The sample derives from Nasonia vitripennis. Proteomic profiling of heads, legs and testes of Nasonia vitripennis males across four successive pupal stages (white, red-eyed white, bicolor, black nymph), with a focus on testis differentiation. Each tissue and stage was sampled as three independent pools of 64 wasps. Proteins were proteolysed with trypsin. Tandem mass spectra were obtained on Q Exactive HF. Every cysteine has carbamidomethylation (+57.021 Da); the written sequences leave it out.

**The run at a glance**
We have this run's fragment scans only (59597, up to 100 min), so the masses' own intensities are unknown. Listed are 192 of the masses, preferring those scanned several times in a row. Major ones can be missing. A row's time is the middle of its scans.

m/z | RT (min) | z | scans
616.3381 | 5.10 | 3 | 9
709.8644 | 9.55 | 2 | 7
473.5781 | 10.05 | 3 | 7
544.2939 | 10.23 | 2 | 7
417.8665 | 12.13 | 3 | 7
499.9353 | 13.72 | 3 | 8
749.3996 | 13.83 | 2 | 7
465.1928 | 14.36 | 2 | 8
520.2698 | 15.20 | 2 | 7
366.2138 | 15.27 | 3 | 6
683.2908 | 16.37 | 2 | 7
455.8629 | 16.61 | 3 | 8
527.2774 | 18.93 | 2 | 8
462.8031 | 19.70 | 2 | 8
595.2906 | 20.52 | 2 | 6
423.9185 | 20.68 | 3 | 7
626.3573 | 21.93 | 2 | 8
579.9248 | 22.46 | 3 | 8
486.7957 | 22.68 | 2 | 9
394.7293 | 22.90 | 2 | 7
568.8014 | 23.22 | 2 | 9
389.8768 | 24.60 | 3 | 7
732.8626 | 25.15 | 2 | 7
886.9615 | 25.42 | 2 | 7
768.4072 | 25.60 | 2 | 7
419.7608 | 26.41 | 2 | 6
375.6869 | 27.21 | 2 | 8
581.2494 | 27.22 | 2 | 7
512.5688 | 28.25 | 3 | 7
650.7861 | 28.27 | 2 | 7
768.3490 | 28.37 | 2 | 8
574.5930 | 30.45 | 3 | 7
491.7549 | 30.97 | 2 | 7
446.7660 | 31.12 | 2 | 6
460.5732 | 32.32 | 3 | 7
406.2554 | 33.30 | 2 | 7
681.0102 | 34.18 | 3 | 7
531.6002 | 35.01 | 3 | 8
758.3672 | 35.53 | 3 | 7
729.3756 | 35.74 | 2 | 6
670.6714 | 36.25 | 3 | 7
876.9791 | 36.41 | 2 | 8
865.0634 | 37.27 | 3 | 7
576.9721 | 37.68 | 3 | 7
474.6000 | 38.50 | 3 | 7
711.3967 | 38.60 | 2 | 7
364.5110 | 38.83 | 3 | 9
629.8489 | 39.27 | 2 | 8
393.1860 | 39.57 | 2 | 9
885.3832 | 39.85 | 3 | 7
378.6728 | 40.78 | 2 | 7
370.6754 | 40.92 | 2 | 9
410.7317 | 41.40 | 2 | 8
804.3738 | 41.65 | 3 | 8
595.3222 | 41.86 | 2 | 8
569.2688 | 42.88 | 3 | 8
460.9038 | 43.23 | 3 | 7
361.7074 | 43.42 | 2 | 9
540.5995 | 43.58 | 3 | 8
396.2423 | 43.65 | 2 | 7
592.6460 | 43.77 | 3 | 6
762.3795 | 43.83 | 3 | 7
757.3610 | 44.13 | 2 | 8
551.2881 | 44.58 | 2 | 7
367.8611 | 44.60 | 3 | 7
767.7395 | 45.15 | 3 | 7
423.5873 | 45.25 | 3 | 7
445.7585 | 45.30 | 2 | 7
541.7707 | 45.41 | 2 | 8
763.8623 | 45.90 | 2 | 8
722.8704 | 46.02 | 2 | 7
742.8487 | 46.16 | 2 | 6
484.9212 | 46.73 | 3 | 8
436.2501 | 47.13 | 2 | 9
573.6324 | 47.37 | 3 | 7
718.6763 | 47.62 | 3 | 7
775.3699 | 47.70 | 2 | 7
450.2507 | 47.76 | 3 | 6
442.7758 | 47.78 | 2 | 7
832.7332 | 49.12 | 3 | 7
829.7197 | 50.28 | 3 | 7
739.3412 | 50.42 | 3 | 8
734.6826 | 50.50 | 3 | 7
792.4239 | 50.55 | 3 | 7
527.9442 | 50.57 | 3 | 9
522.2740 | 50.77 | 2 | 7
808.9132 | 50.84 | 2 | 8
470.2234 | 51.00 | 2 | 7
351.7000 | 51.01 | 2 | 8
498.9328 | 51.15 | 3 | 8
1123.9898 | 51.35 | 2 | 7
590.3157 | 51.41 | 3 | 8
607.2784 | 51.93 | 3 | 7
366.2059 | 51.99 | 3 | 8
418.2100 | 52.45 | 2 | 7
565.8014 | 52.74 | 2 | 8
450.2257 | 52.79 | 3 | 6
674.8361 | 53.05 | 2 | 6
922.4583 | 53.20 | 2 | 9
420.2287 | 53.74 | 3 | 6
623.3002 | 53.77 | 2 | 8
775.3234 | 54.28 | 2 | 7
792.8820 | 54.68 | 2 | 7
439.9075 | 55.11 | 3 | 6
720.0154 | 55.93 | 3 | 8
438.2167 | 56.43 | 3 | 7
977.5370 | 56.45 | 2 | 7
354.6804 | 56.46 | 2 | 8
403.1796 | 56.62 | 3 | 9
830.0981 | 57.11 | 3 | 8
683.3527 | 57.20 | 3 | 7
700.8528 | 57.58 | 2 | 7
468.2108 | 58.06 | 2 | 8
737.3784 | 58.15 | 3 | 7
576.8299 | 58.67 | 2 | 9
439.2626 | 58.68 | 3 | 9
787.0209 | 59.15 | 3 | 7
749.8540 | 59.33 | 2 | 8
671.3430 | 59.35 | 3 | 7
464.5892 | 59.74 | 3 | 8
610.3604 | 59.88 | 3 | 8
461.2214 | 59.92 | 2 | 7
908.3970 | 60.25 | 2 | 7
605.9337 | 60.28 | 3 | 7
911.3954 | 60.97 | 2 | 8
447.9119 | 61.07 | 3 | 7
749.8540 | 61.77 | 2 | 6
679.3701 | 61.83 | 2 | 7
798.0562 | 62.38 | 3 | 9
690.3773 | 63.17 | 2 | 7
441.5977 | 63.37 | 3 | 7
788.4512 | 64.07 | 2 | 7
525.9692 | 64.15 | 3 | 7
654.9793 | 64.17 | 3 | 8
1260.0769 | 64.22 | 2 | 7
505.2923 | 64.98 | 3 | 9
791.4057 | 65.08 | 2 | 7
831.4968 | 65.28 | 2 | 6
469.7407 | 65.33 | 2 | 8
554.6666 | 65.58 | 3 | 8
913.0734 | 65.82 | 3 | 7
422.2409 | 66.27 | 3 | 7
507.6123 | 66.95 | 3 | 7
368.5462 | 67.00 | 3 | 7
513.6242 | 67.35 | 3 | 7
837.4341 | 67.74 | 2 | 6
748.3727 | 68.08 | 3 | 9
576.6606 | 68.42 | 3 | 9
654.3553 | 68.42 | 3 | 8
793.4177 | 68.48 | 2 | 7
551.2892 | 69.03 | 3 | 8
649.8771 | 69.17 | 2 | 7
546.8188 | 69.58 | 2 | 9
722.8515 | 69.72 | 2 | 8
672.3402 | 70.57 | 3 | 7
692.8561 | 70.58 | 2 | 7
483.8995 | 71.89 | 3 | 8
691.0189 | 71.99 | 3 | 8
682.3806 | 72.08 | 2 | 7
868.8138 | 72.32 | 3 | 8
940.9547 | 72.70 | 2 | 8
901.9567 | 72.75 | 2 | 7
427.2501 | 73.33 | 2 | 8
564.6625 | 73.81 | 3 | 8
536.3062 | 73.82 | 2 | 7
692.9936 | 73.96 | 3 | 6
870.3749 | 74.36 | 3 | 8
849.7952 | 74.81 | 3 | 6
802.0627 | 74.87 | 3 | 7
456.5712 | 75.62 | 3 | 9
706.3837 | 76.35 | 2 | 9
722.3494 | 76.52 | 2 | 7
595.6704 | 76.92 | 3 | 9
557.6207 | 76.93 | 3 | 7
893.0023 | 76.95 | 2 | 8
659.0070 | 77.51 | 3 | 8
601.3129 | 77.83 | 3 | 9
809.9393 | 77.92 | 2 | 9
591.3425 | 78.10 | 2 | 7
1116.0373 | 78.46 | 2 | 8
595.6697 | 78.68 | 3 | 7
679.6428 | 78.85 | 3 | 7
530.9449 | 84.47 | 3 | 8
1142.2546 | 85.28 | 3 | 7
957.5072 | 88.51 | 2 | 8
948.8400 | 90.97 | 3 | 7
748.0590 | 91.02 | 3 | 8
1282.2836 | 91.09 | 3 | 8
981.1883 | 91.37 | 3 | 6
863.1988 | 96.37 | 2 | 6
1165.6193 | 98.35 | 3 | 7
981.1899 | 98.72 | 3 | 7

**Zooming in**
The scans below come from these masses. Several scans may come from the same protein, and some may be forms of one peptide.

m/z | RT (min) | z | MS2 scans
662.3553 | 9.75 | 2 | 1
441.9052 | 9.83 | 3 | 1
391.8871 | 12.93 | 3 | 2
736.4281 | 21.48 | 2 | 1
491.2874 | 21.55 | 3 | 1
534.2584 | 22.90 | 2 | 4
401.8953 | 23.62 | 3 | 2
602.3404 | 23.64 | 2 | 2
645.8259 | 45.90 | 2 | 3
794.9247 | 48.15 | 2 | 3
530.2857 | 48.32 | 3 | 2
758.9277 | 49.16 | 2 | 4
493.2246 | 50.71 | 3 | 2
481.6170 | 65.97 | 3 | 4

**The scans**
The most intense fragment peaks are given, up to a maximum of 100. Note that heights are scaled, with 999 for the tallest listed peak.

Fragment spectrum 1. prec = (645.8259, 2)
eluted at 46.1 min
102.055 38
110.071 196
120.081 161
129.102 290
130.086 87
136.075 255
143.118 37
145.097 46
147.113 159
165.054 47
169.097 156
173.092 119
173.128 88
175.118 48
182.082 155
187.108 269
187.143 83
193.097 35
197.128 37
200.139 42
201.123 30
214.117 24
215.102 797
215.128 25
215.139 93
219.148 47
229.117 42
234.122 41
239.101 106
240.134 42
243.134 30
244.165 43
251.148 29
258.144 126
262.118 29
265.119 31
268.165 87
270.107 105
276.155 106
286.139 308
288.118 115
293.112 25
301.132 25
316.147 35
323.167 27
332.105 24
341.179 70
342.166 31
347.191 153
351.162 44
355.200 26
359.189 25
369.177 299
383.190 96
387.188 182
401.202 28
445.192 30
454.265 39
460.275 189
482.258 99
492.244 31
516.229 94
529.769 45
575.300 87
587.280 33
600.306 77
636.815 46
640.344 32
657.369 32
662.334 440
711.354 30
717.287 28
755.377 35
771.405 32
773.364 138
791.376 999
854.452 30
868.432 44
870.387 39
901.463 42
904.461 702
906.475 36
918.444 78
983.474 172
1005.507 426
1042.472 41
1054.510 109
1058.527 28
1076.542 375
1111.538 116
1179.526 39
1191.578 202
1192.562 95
Assignments: y1 +K = 147.113 | y2 +E = 276.155 | y3 +A = 347.191 | y4 +L = 460.275 | y5 +D = 575.300 | y6 +S = 662.334 | y7 +E = 791.376 | y8 +I = 904.461 | y9 +T = 1005.507 | y10 +A = 1076.542 | y11 +D = 1191.578 | b2 +VD = 215.102 | b3 +A = 286.139 | b4 +T = 387.188 | y1-H2O = 129.102 | y1-NH3 = 130.086 | y7-H2O = 773.364 | y10-H2O = 1058.527 | y10-H2O²⁺ = 529.769 | y11-H2O²⁺ = 587.280 | b4-H2O = 369.177 | b5-H2O = 482.258 | a2 = 187.108 | a3 = 258.144 | a4 = 359.189 | p-H2O²⁺ = 636.815 | int. AT-CO = 145.097 | int. AT = 173.092 | int. TI-CO = 187.143 | int. TI-H2O = 197.128 | int. TI = 215.139 | int. IE = 243.134 | int. DAT-H2O = 270.107 | int. DAT = 288.118 | int. SDL = 316.147 | int. ESD = 332.105 | int. DATI = 401.202 | int. IESD = 445.192 | imm. E = 102.055
Rank 1: VDATIESDLAEK
Match confidence: 0.99
From: Protein disulfide-isomerase (100121753, A0A7M7G6G1)
Probable second peptide in the scan: IDDIRSPADAGY/2 at m/z 646.81, with y1 = 182.082 | b2 = 229.117 | y2 = 239.101 | b9 = 983.474 | b10 = 1054.510 | b11 = 1111.538 | y11 = 1179.526

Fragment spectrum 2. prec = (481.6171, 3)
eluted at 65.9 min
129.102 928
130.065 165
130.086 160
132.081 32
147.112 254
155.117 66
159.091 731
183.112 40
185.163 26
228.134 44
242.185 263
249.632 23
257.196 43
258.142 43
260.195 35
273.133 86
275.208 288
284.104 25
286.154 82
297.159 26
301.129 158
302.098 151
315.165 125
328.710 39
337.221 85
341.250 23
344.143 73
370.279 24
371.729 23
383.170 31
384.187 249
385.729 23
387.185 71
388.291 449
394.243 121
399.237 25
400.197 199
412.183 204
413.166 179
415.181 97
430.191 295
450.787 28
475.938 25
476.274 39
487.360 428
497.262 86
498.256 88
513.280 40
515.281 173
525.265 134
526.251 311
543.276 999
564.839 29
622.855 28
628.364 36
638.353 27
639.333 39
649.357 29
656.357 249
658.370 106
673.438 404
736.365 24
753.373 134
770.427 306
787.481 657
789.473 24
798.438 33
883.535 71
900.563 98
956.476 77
Assignments: y1 +K = 147.112 | y2 +K = 275.208 | y3 +L = 388.291 | y4 +V = 487.360 | y5 +W = 673.438 | y5²⁺ = 337.221 | y6 +N = 787.481 | y6²⁺ = 394.243 | y7 +I = 900.563 | y7²⁺ = 450.787 | y9²⁺ +DI = 564.839 | b3 +KAD = 315.165 | b4 +D = 430.191 | b5 +I = 543.276 | b6 +I = 656.357 | b8 +NW = 956.476 | y1-H2O = 129.102 | y1-NH3 = 130.086 | y2-H2O = 257.196 | y3-H2O = 370.279 | y5-NH3²⁺ = 328.710 | y6-NH3²⁺ = 385.729 | y7-NH3 = 883.535 | y11-NH3²⁺ = 649.357 | b2-NH3 = 183.112 | b3-H2O = 297.159 | b4-H2O = 412.183 | b4-NH3 = 413.166 | b5-H2O = 525.265 | b5-NH3 = 526.251 | b6-H2O = 638.353 | b6-NH3 = 639.333 | b7-NH3 = 753.373 | a5 = 515.281 | a6 = 628.364 | p-NH3³⁺ = 475.938 | int. IN = 228.134 | int. LK = 242.185 | int. NW-CO = 273.133 | int. WV = 286.154 | int. NW = 301.129 | int. ADD = 302.098 | int. DDI = 344.143 | int. WVL = 399.237 | int. NWV = 400.197 | int. ADDI = 415.181 | int. INWV = 513.280 | imm. W = 159.091 | p-NH3³⁺+i = 476.274
Rank 1: KADDIINWVLKK
Match confidence: 0.99
From: Protein disulfide-isomerase (100121753, A0A7M7G6G1)

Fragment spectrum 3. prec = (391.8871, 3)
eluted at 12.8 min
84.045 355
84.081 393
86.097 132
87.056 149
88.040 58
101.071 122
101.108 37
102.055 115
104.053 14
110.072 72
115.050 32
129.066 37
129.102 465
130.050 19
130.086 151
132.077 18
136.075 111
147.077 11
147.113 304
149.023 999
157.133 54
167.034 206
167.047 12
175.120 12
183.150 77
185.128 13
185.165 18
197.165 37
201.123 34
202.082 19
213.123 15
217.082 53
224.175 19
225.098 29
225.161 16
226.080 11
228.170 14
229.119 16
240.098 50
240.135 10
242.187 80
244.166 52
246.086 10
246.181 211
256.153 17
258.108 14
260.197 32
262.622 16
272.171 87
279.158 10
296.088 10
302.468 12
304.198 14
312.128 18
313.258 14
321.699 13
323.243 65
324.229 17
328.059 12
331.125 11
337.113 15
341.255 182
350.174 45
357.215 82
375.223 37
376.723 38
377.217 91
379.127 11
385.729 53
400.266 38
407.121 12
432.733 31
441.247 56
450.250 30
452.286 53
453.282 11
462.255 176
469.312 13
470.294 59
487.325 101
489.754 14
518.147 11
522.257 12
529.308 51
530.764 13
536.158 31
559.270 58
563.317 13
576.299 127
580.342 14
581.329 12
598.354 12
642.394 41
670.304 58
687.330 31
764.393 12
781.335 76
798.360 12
Assignments: y1 +K = 147.113 | y2 +V = 246.181 | y3 +E = 375.223 | y4 +S = 462.255 | y5 +N = 576.299 | b2 +KL = 242.187 | b3 +V = 341.255 | b4 +E = 470.294 | b5 +Q = 598.354 | y1-H2O = 129.102 | y1-NH3 = 130.086 | y2-H2O = 228.170 | y3-H2O = 357.215 | y5-NH3 = 559.270 | y6-NH3 = 687.330 | b2-H2O = 224.175 | b2-NH3 = 225.161 | b3-H2O = 323.243 | b3-NH3 = 324.229 | b4-H2O = 452.286 | b5-H2O = 580.342 | b5-NH3 = 581.329 | a1 = 101.108 | a3 = 313.258 | int. NSE = 331.125 | imm. E-H2O = 84.045 | imm. K-NH3 = 84.081 | imm. L/I = 86.097 | imm. N = 87.056 | imm. Q = 101.071 | imm. E = 102.055
Rank 1: KLVEQNSEVK
Match confidence: 0.99
From: Protein disulfide-isomerase (100121753, A0A7M7G6G1)

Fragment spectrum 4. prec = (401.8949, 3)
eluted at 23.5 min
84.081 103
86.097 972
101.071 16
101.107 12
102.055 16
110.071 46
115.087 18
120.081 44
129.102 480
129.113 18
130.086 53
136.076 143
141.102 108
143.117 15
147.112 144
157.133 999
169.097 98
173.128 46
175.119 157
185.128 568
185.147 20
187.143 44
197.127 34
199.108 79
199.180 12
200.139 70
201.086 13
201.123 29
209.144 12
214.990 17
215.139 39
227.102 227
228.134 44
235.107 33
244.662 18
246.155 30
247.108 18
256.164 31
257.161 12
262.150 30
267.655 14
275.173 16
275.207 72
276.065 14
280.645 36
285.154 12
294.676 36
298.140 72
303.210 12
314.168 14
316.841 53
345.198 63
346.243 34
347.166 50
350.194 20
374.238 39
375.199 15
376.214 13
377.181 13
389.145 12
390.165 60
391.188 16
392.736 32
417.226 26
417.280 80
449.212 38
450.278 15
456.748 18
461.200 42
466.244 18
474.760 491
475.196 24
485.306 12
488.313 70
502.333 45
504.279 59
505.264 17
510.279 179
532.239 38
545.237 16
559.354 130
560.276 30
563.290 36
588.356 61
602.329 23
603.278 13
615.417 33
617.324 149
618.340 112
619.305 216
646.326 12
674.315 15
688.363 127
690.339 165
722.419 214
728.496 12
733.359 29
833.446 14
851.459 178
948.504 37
Assignments: y1 +K = 147.112 | y2 +K = 275.207 | y3 +A = 346.243 | y4 +A = 417.280 | y4²⁺ = 209.144 | y5 +A = 488.313 | y5²⁺ = 244.662 | y6 +A = 559.354 | y7 +Y = 722.419 | y8 +E = 851.459 | y9 +P = 948.504 | y9²⁺ = 474.760 | y9³⁺ = 316.841 | y10²⁺ +A = 510.279 | b2 +AL = 185.128 | b3 +A = 256.164 | y1-H2O = 129.102 | y1-NH3 = 130.086 | y8-H2O = 833.446 | y8-H2O²⁺ = 417.226 | y9-NH3²⁺ = 466.244 | a2 = 157.133 | int. AP-CO = 141.102 | int. AP = 169.097 | int. PE-CO = 199.108 | int. AK = 200.139 | int. PE = 227.102 | int. YA = 235.107 | int. AAAA = 285.154 | int. APE = 298.140 | int. YAAA = 377.181 | int. PEY = 390.165 | int. APEY = 461.200 | int. PEYAA = 532.239 | int. PEYAAA = 603.278 | imm. K-NH3 = 84.081 | imm. L/I = 86.097 | imm. K = 101.107 | imm. E = 102.055 | imm. Y = 136.076
Rank 1: ALAPEYAAAAKK
Match confidence: 0.99
From: Protein disulfide-isomerase (100121753, A0A7M7G6G1)

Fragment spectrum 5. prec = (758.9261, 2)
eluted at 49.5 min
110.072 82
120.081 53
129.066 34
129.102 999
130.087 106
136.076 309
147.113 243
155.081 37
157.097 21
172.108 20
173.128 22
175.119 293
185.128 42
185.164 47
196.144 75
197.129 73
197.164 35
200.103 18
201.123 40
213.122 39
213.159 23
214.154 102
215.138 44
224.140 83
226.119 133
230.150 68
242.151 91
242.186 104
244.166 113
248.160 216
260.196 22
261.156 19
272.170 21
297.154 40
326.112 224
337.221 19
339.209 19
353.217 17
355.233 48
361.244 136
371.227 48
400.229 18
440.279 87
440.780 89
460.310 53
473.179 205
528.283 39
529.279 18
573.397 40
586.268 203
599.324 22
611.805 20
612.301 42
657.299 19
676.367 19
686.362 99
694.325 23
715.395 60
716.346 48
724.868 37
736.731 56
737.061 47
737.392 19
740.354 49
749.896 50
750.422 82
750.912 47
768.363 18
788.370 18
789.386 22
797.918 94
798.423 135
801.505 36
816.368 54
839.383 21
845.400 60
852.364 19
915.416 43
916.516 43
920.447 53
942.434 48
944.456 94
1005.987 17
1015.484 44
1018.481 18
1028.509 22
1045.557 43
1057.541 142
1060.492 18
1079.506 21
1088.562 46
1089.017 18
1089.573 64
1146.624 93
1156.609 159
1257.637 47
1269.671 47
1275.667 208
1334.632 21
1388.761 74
Assignments: y1 +K = 147.113 | y2 +T = 248.160 | y3 +I = 361.244 | y4 +V = 460.310 | y5 +L = 573.397 | y7 +EV = 801.505 | y10 +TED = 1146.624 | y11 +E = 1275.667 | y12 +I = 1388.761 | b2 +KI = 242.186 | b3 +E = 371.227 | b6 +TED = 716.346 | b8 +EV = 944.456 | b9 +L = 1057.541 | b9²⁺ = 529.279 | b10 +V = 1156.609 | y1-H2O = 129.102 | y1-NH3 = 130.087 | y2-H2O = 230.150 | y12-NH3²⁺ = 686.362 | b3-H2O = 353.217
Rank 1: KIETEDEVLVITK
Match confidence: 0.99
From: Protein disulfide-isomerase (100121753, A0A7M7G6G1)

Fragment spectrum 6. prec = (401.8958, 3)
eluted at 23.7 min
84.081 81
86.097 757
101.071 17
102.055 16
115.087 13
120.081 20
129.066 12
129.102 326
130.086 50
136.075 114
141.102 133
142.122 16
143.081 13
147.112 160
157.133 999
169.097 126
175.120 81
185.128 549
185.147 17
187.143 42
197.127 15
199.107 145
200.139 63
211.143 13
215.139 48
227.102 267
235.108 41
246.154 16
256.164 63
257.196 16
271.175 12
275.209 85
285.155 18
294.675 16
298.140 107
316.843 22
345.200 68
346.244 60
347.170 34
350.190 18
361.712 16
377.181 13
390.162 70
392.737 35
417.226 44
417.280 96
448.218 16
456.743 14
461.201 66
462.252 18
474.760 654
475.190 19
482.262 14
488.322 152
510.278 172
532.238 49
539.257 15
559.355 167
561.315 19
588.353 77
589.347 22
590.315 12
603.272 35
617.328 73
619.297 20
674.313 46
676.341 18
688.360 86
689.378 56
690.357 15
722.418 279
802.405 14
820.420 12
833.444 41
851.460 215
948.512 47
Same precursor as scan 4 and at about the same time. Shared peaks include scan 4's y5, y6, y7, y8, y9, y9²⁺, y9³⁺ and y10²⁺.
Assignments: y1 +K = 147.112 | y2 +K = 275.209 | y3 +A = 346.244 | y4 +A = 417.280 | y5 +A = 488.322 | y6 +A = 559.355 | y7 +Y = 722.418 | y7²⁺ = 361.712 | y8 +E = 851.460 | y9 +P = 948.512 | y9²⁺ = 474.760 | y9³⁺ = 316.843 | y10²⁺ +A = 510.278 | b2 +AL = 185.128 | b3 +A = 256.164 | b5 +PE = 482.262 | y1-H2O = 129.102 | y1-NH3 = 130.086 | y2-H2O = 257.196 | y8-H2O = 833.444 | y8-H2O²⁺ = 417.226 | a2 = 157.133 | int. AA-CO = 115.087 | int. AP-CO = 141.102 | int. AA = 143.081 | int. AP = 169.097 | int. PE-CO = 199.107 | int. AK = 200.139 | int. PE = 227.102 | int. YA = 235.108 | int. AAK = 271.175 | int. AAAA = 285.155 | int. APE = 298.140 | int. YAAA = 377.181 | int. PEY = 390.162 | int. APEY = 461.201 | int. PEYAA = 532.238 | int. PEYAAA = 603.272 | imm. K-NH3 = 84.081 | imm. L/I = 86.097 | imm. E = 102.055 | imm. Y = 136.075
Rank 1: ALAPEYAAAAKK
Match confidence: 0.99
From: Protein disulfide-isomerase (100121753, A0A7M7G6G1)

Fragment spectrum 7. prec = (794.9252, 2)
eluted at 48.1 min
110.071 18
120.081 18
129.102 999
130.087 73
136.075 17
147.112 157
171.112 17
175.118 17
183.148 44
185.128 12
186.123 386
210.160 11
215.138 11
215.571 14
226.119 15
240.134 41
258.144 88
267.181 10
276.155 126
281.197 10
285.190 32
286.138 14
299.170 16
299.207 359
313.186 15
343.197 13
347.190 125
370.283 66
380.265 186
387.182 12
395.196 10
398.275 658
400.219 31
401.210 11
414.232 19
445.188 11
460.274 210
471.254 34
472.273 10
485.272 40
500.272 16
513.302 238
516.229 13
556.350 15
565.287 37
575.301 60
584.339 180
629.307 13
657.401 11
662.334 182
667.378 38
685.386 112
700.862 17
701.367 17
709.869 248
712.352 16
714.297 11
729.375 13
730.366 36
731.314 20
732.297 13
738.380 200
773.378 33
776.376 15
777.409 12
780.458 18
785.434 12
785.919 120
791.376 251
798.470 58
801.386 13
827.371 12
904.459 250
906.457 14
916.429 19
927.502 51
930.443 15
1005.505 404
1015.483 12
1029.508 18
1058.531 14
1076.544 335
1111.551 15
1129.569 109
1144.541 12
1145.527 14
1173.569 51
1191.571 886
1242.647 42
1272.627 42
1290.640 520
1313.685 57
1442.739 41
Compared with scan 1, this peptide measures about 298.20 Da heavier. Recurring here: that scan's y4, y5, y6, y7, y8, y9, y10 and y11. Shifted by that mass: scan 1's b2 to 513.302 (b5 here), b3 to 584.339 (b6 here), b4 to 685.386 (b7 here).
Assignments: y1 +K = 147.112 | y2 +E = 276.155 | y3 +A = 347.190 | y4 +L = 460.274 | y5 +D = 575.301 | y6 +S = 662.334 | y7 +E = 791.376 | y8 +I = 904.459 | y9 +T = 1005.505 | y10 +A = 1076.544 | y11 +D = 1191.571 | y12 +V = 1290.640 | y13²⁺ +K = 709.869 | y14²⁺ +G = 738.380 | b2 +LG = 171.112 | b3 +K = 299.207 | b4 +V = 398.275 | b5 +D = 513.302 | b6 +A = 584.339 | b7 +T = 685.386 | b7²⁺ = 343.197 | b8 +I = 798.470 | b11 +ESD = 1129.569 | b11²⁺ = 565.287 | b12 +L = 1242.647 | b13 +A = 1313.685 | b14 +E = 1442.739 | y1-H2O = 129.102 | y1-NH3 = 130.087 | y2-H2O = 258.144 | y7-H2O²⁺ = 387.182 | y10-H2O = 1058.531 | y11-H2O = 1173.569 | y12-H2O = 1272.627 | y13-H2O²⁺ = 700.862 | y14-H2O²⁺ = 729.375 | b3-H2O = 281.197 | b4-H2O = 380.265 | b7-H2O = 667.378 | b8-H2O = 780.458 | b11-H2O = 1111.551 | p-H2O²⁺ = 785.919 | int. LA = 185.128 | int. GK = 186.123 | int. TI = 215.138 | int. GKV = 285.190 | int. VDA = 286.138 | int. GKVD = 400.219 | int. KVDA = 414.232 | int. IESD = 445.188 | y13-H2O²⁺+i = 701.367
Rank 1: LGKVDATIESDLAEK
Match confidence: 0.99
From: Protein disulfide-isomerase (100121753, A0A7M7G6G1)

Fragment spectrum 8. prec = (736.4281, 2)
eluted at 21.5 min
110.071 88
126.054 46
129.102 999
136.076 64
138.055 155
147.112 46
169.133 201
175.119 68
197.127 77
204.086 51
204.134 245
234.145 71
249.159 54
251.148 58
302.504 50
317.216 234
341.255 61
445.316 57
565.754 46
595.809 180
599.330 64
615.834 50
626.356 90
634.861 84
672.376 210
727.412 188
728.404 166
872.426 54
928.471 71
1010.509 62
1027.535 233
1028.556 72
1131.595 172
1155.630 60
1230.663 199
Assignments: y1 +K = 147.112 | y2 +G = 204.134 | y3 +L = 317.216 | y4 +K = 445.316 | y10 = 1131.595 | y11 +V = 1230.663 | y11²⁺ = 615.834 | y12²⁺ +L = 672.376 | b3 +KLV = 341.255 | b8 = 928.471 | b9 +V = 1027.535 | b10 +K = 1155.630 | b11²⁺ +L = 634.861 | y1-H2O = 129.102 | b9-NH3 = 1010.509 | p-H2O²⁺ = 727.412
Rank 1: KLVEQNSEVKLGK
Match confidence: 0.99
From: Protein disulfide-isomerase (100121753, A0A7M7G6G1)

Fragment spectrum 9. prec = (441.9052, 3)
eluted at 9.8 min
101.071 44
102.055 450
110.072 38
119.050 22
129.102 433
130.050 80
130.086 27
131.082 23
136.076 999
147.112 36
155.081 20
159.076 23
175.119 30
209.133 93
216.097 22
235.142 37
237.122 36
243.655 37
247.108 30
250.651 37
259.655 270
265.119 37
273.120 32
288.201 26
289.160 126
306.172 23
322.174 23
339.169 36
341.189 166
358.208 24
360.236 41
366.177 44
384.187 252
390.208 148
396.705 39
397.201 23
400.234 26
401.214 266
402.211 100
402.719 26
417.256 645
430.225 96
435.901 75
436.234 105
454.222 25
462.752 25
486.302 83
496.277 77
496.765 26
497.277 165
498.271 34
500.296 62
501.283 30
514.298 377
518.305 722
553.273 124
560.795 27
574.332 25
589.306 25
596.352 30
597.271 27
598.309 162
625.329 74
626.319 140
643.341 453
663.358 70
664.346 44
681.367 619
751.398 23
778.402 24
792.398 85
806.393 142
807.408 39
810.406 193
Assignments: y1 +K = 147.112 | y3 +GR = 360.236 | y4 +G = 417.256 | y4²⁺ = 209.133 | y5 +T = 518.305 | y5²⁺ = 259.655 | y6 +Y = 681.367 | y6²⁺ = 341.189 | y7 +E = 810.406 | y11²⁺ = 598.309 | b4 = 401.214 | b5 +I = 514.298 | b6 +E = 643.341 | b6²⁺ = 322.174 | b7 +Y = 806.393 | b8²⁺ +T = 454.222 | b11²⁺ +GGR = 589.306 | y1-H2O = 129.102 | y1-NH3 = 130.086 | y4-NH3 = 400.234 | y5-H2O = 500.296 | y5-NH3 = 501.283 | y5-H2O²⁺ = 250.651 | y6-H2O = 663.358 | y6-NH3 = 664.346 | y7-H2O = 792.398 | y7-H2O²⁺ = 396.705 | y7-NH3²⁺ = 397.201 | y10-H2O²⁺ = 560.795 | b4-NH3 = 384.187 | b5-NH3 = 497.277 | b6-H2O = 625.329 | b6-NH3 = 626.319 | a5 = 486.302 | p-H2O³⁺ = 435.901 | p-NH3³⁺ = 436.234 | int. TG-CO = 131.082 | int. TG = 159.076 | int. SQ = 216.097 | int. YT-CO = 237.122 | int. YT-H2O = 247.108 | int. YT = 265.119 | int. GSQ = 273.120 | imm. Q = 101.071 | imm. E = 102.055 | imm. Y = 136.076
Rank 1: KGSQIEYTGGRK
Match confidence: 0.99
From: Protein disulfide-isomerase (100121753, A0A7M7G6G1)

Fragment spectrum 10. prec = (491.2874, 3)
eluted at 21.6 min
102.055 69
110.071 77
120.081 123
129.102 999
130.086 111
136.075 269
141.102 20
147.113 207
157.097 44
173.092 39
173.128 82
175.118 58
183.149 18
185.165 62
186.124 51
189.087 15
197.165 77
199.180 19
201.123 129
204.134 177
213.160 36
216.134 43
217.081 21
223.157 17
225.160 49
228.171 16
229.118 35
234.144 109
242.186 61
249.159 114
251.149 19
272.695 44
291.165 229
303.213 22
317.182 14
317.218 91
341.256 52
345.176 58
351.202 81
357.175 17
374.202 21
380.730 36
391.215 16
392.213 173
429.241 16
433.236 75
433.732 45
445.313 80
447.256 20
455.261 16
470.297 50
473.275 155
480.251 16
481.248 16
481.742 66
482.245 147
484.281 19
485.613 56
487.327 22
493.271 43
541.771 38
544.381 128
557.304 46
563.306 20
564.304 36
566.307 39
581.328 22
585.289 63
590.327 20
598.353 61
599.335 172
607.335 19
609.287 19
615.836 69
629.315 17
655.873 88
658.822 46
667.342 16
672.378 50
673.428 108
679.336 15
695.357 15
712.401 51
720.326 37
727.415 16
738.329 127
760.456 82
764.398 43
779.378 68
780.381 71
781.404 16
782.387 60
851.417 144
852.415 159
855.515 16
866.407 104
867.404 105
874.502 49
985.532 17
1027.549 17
Same neutral mass as scan 8, in a different charge state and at about the same time. The peaks in common include scan 8's b3, b9, y1, y2, y3, y4, y11²⁺ and y12²⁺.
Assignments: y1 +K = 147.113 | y2 +G = 204.134 | y3 +L = 317.218 | y4 +K = 445.313 | y4²⁺ = 223.157 | y5 +V = 544.381 | y5²⁺ = 272.695 | y6 +E = 673.428 | y7 +S = 760.456 | y7²⁺ = 380.730 | y8 +N = 874.502 | y10²⁺ +EQ = 566.307 | y11²⁺ +V = 615.836 | y12²⁺ +L = 672.378 | b2 +KL = 242.186 | b3 +V = 341.256 | b4 +E = 470.297 | b5 +Q = 598.353 | b6 +N = 712.401 | b9 +SEV = 1027.549 | y1-H2O = 129.102 | y1-NH3 = 130.086 | y2-H2O = 186.124 | y8-NH3²⁺ = 429.241 | y9-NH3 = 985.532 | y9-NH3²⁺ = 493.271 | y10-H2O²⁺ = 557.304 | b2-NH3 = 225.160 | b5-NH3 = 581.328 | b5-NH3²⁺ = 291.165 | b7-H2O²⁺ = 391.215 | p-NH3³⁺ = 485.613 | int. VEQ = 357.175 | imm. E = 102.055
Rank 1: KLVEQNSEVKLGK
Match confidence: 0.99
From: Protein disulfide-isomerase (100121753, A0A7M7G6G1)
Probable second peptide in the scan: KLEEEFGK/2 at m/z 490.26, with y3 = 351.202 | y5 = 609.287 | b5 = 629.315 | y6 = 738.329 | y7 = 851.417

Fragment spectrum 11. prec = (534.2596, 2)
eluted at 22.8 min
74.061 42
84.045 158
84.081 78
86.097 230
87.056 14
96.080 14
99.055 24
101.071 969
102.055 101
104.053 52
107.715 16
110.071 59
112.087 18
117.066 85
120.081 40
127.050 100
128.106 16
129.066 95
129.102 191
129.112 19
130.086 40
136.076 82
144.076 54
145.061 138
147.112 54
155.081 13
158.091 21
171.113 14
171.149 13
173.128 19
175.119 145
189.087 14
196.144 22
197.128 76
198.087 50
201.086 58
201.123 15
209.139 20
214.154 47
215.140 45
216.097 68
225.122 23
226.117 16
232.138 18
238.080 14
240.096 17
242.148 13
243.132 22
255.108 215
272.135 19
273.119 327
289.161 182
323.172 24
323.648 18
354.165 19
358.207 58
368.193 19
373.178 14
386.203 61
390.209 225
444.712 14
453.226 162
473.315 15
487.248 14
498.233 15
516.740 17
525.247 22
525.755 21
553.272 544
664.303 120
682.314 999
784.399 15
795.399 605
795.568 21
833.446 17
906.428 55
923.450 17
Assignments: y1 +R = 175.119 | y2 +G = 232.138 | y3 +G = 289.161 | y4 +T = 390.209 | y5 +Y = 553.272 | y6 +E = 682.314 | y7 +I = 795.399 | y8 +Q = 923.450 | b2 +GS = 145.061 | b3 +Q = 273.119 | b4 +I = 386.203 | y1-NH3 = 158.091 | y3-NH3 = 272.135 | y4-NH3 = 373.178 | y6-H2O = 664.303 | y8-NH3 = 906.428 | y8-H2O²⁺ = 453.226 | b2-H2O = 127.050 | b3-H2O = 255.108 | b4-H2O = 368.193 | a2 = 117.066 | a4 = 358.207 | int. SQ-H2O = 198.087 | int. QI-CO = 214.154 | int. IE-CO = 215.140 | int. SQ = 216.097 | int. IE-H2O = 225.122 | int. QI = 242.148 | int. IE = 243.132 | imm. T = 74.061 | imm. E-H2O = 84.045 | imm. L/I = 86.097 | imm. Q = 101.071 | imm. E = 102.055 | imm. R-NH3 = 112.087 | imm. R = 129.112 | imm. Y = 136.076
Rank 1: GSQIEYTGGR
Match confidence: 0.99
From: Protein disulfide-isomerase (100121753, A0A7M7G6G1)

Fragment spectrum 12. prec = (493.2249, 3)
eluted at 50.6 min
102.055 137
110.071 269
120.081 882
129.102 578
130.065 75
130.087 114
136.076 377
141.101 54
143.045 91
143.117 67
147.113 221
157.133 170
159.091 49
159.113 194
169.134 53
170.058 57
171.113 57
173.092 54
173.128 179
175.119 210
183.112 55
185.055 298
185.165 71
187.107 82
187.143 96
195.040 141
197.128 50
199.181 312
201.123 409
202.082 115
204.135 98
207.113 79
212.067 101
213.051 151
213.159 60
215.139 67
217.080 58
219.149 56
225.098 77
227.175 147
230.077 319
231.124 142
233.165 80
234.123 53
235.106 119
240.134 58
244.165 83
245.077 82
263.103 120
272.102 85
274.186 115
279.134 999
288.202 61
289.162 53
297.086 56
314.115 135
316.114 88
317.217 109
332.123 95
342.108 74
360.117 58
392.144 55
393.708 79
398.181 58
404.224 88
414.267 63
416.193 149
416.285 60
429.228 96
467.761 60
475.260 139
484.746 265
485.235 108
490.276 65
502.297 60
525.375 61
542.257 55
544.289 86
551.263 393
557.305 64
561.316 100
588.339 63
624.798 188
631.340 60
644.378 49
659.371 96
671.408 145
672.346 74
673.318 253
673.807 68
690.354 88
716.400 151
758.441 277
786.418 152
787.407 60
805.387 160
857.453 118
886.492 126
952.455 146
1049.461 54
Assignments: y2 +PY = 279.134 | y3 +H = 416.193 | y4 +K = 544.289 | y6 +LE = 786.418 | y6²⁺ = 393.708 | y7 +A = 857.453 | y7²⁺ = 429.228 | y9²⁺ +DE = 551.263 | y10²⁺ +F = 624.798 | b2 +DN = 230.077 | y3-H2O = 398.181 | y8-H2O²⁺ = 484.746 | y8-NH3²⁺ = 485.235 | y9-H2O²⁺ = 542.257 | b2-H2O = 212.067 | b2-NH3 = 213.051 | b3-NH3 = 360.117 | a2 = 202.082 | int. DEA = 316.114 | int. FDE = 392.144 | imm. E = 102.055 | imm. H = 110.071 | imm. F = 120.081 | imm. Y = 136.076
Rank 1: DNFDEALEKHPY
Match confidence: 0.99
From: Protein disulfide-isomerase (100121753, A0A7M7G6G1)

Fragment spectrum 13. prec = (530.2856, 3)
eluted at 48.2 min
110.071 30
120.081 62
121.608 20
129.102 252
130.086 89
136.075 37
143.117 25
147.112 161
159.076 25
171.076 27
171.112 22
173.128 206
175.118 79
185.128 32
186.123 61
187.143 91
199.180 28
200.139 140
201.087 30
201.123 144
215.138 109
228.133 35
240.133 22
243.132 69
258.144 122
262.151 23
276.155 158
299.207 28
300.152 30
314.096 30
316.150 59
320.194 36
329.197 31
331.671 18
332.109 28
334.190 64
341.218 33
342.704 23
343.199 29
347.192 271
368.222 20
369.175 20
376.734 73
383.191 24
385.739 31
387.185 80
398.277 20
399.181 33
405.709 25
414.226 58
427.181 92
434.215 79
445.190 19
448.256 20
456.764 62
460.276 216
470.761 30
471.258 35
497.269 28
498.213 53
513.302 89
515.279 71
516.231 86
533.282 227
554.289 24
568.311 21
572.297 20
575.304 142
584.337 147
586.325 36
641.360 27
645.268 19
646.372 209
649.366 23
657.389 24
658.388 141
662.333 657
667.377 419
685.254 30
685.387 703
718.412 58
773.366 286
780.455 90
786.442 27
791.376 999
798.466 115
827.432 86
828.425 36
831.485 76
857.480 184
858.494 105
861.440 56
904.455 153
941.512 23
Same neutral mass as scan 7, at another charge and at about the same time. The peaks in common include that scan's y1, y2, y3, y4, y5, y6, y7 and y8.
Assignments: y1 +K = 147.112 | y2 +E = 276.155 | y3 +A = 347.192 | y4 +L = 460.276 | y5 +D = 575.304 | y6 +S = 662.333 | y6²⁺ = 331.671 | y7 +E = 791.376 | y8 +I = 904.455 | b2 +LG = 171.112 | b3 +K = 299.207 | b4 +V = 398.277 | b5 +D = 513.302 | b6 +A = 584.337 | b7 +T = 685.387 | b7²⁺ = 343.199 | b8 +I = 798.466 | y1-H2O = 129.102 | y1-NH3 = 130.086 | y2-H2O = 258.144 | y7-H2O = 773.366 | y7-H2O²⁺ = 387.185 | b7-H2O = 667.377 | b7-H2O²⁺ = 334.190 | b8-H2O = 780.455 | a2 = 143.117 | a7 = 657.389 | int. LA = 185.128 | int. GK = 186.123 | int. TI-CO = 187.143 | int. AE = 201.087 | int. TI = 215.138 | int. IE = 243.132 | int. ESD-H2O = 314.096 | int. SDL = 316.150 | int. ESD = 332.109 | int. IESD = 445.190
Rank 1: LGKVDATIESDLAEK
Match confidence: 0.99
From: Protein disulfide-isomerase (100121753, A0A7M7G6G1)
Probable second peptide in the scan: KREELGNILVQMR/3 at m/z 529.30, with y1 = 175.118 | y3 = 434.215 | y4 = 533.282 | y5 = 646.372 | b7 = 827.432

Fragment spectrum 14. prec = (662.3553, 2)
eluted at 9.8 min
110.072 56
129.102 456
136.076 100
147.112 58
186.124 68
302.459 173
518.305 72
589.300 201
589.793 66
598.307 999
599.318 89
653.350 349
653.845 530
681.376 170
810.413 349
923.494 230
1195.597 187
Same neutral mass as scan 9, at another charge and at about the same time. Shared peaks include scan 9's b11²⁺, y1, y5, y6, y7 and y11²⁺.
Assignments: y1 +K = 147.112 | y5 = 518.305 | y6 +Y = 681.376 | y7 +E = 810.413 | y8 +I = 923.494 | y11 +GSQ = 1195.597 | y11²⁺ = 598.307 | b2 +KG = 186.124 | b11²⁺ = 589.300 | y1-H2O = 129.102 | y11-NH3²⁺ = 589.793 | p-H2O²⁺ = 653.350 | p-NH3²⁺ = 653.845 | imm. Y = 136.076
Rank 1: KGSQIEYTGGRK
Match confidence: 0.99
From: Protein disulfide-isomerase (100121753, A0A7M7G6G1)

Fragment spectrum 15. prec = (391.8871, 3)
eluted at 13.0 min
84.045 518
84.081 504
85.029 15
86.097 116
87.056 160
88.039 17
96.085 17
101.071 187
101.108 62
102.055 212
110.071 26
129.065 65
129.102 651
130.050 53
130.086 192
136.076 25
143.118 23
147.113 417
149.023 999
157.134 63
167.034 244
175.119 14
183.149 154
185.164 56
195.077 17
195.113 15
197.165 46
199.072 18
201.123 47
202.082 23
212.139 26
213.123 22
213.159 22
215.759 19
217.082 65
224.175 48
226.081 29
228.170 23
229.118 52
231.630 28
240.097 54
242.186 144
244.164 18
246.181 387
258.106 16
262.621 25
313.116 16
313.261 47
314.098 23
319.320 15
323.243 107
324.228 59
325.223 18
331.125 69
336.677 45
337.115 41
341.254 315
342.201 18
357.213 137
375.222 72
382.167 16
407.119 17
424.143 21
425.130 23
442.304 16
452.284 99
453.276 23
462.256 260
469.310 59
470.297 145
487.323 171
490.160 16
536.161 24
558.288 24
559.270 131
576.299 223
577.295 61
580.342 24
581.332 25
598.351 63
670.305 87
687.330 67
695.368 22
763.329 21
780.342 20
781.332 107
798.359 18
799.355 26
The same precursor as scan 3 and at about the same time. Recurring here: that scan's b3, b4, b5, y1, y2, y3, y4 and y5.
Assignments: y1 +K = 147.113 | y2 +V = 246.181 | y3 +E = 375.222 | y4 +S = 462.256 | y4²⁺ = 231.630 | y5 +N = 576.299 | b2 +KL = 242.186 | b3 +V = 341.254 | b4 +E = 470.297 | b5 +Q = 598.351 | y1-H2O = 129.102 | y1-NH3 = 130.086 | y2-H2O = 228.170 | y3-H2O = 357.213 | y5-H2O = 558.288 | y5-NH3 = 559.270 | y6-NH3 = 687.330 | b2-H2O = 224.175 | b3-H2O = 323.243 | b3-NH3 = 324.228 | b4-H2O = 452.284 | b5-H2O = 580.342 | b5-NH3 = 581.332 | b6-NH3 = 695.368 | a1 = 101.108 | a3 = 313.261 | a4 = 442.304 | int. NSE-H2O = 313.116 | int. NSE = 331.125 | int. LVE = 342.201 | imm. E-H2O = 84.045 | imm. K-NH3 = 84.081 | imm. L/I = 86.097 | imm. N = 87.056 | imm. Q = 101.071 | imm. E = 102.055
Rank 1: KLVEQNSEVK
Match confidence: 0.99
From: Protein disulfide-isomerase (100121753, A0A7M7G6G1)

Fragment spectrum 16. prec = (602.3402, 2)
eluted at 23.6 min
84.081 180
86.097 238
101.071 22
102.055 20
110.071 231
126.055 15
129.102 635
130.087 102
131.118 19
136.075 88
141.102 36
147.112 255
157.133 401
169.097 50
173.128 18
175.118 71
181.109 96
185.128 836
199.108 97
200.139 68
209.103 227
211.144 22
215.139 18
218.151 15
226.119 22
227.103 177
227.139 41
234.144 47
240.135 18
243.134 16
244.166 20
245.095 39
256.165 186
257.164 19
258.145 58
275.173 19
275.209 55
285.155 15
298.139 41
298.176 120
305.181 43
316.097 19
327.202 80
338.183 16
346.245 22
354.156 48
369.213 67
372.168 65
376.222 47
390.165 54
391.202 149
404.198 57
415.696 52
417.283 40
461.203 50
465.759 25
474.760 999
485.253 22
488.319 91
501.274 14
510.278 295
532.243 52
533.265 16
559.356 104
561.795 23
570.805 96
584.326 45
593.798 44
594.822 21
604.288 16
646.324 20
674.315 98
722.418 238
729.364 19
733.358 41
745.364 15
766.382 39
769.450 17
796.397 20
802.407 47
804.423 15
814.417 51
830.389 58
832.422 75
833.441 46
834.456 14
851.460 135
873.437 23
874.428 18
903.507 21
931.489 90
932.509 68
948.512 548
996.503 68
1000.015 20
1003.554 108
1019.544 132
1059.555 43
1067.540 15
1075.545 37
The same neutral mass as scan 6, at another charge and at about the same time. The peaks in common include scan 6's y4, y5, y6, y7, y8, y9, y9²⁺ and y10²⁺.
Assignments: y1 +K = 147.112 | y2 +K = 275.209 | y3 +A = 346.245 | y4 +A = 417.283 | y5 +A = 488.319 | y6 +A = 559.356 | y7 +Y = 722.418 | y8 +E = 851.460 | y9 +P = 948.512 | y9²⁺ = 474.760 | y10 +A = 1019.544 | y10²⁺ = 510.278 | b2 +AL = 185.128 | b3 +A = 256.165 | y1-H2O = 129.102 | y1-NH3 = 130.087 | y9-NH3 = 931.489 | y9-H2O²⁺ = 465.759 | y10-H2O²⁺ = 501.274 | a2 = 157.133 | int. AP-CO = 141.102 | int. AP = 169.097 | int. PE-CO = 199.108 | int. AK = 200.139 | int. PE = 227.103 | int. AAAA = 285.155 | int. APE = 298.139 | int. PEY = 390.165 | int. APEY = 461.203 | int. PEYAA = 532.243 | imm. K-NH3 = 84.081 | imm. L/I = 86.097 | imm. E = 102.055 | imm. Y = 136.075
Rank 1: ALAPEYAAAAKK
Match confidence: 0.99
From: Protein disulfide-isomerase (100121753, A0A7M7G6G1)
Probable second peptide in the scan: HAYIVTEPM[+15.9949]K/2 at m/z 602.81, with b2 = 209.103 | b3 = 372.168 | y3 = 391.202 | b4 = 485.253 | y7 = 833.441 | y8 = 996.503 | y9 = 1067.540

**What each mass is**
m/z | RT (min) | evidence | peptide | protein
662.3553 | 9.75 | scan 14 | KGSQIEYTGGRK | Protein disulfide-isomerase (A0A7M7G6G1)
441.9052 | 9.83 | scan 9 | KGSQIEYTGGRK | Protein disulfide-isomerase (A0A7M7G6G1)
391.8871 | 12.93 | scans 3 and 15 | KLVEQNSEVK | Protein disulfide-isomerase (A0A7M7G6G1)
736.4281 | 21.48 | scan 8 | KLVEQNSEVKLGK | Protein disulfide-isomerase (A0A7M7G6G1)
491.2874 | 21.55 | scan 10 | KLVEQNSEVKLGK | Protein disulfide-isomerase (A0A7M7G6G1)
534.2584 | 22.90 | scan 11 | GSQIEYTGGR | Protein disulfide-isomerase (A0A7M7G6G1)
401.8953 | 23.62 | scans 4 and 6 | ALAPEYAAAAKK | Protein disulfide-isomerase (A0A7M7G6G1)
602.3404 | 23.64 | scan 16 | ALAPEYAAAAKK | Protein disulfide-isomerase (A0A7M7G6G1)
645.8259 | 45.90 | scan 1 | VDATIESDLAEK | Protein disulfide-isomerase (A0A7M7G6G1)
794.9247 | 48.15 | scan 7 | LGKVDATIESDLAEK | Protein disulfide-isomerase (A0A7M7G6G1)
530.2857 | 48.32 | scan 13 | LGKVDATIESDLAEK | Protein disulfide-isomerase (A0A7M7G6G1)
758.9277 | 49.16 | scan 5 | KIETEDEVLVITK | Protein disulfide-isomerase (A0A7M7G6G1)
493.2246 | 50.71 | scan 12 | DNFDEALEKHPY | Protein disulfide-isomerase (A0A7M7G6G1)
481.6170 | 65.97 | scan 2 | KADDIINWVLKK | Protein disulfide-isomerase (A0A7M7G6G1)

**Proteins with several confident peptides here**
- Scans 1, 2, 3, 4, 5, 6, 7, 8, 9, 10, 11, 12, 13, 14, 15 and 16: 10 peptides of Protein disulfide-isomerase (100121753, A0A7M7G6G1). These scans cover residues 21-45, 60-95 and 109-131 of its 496 residues.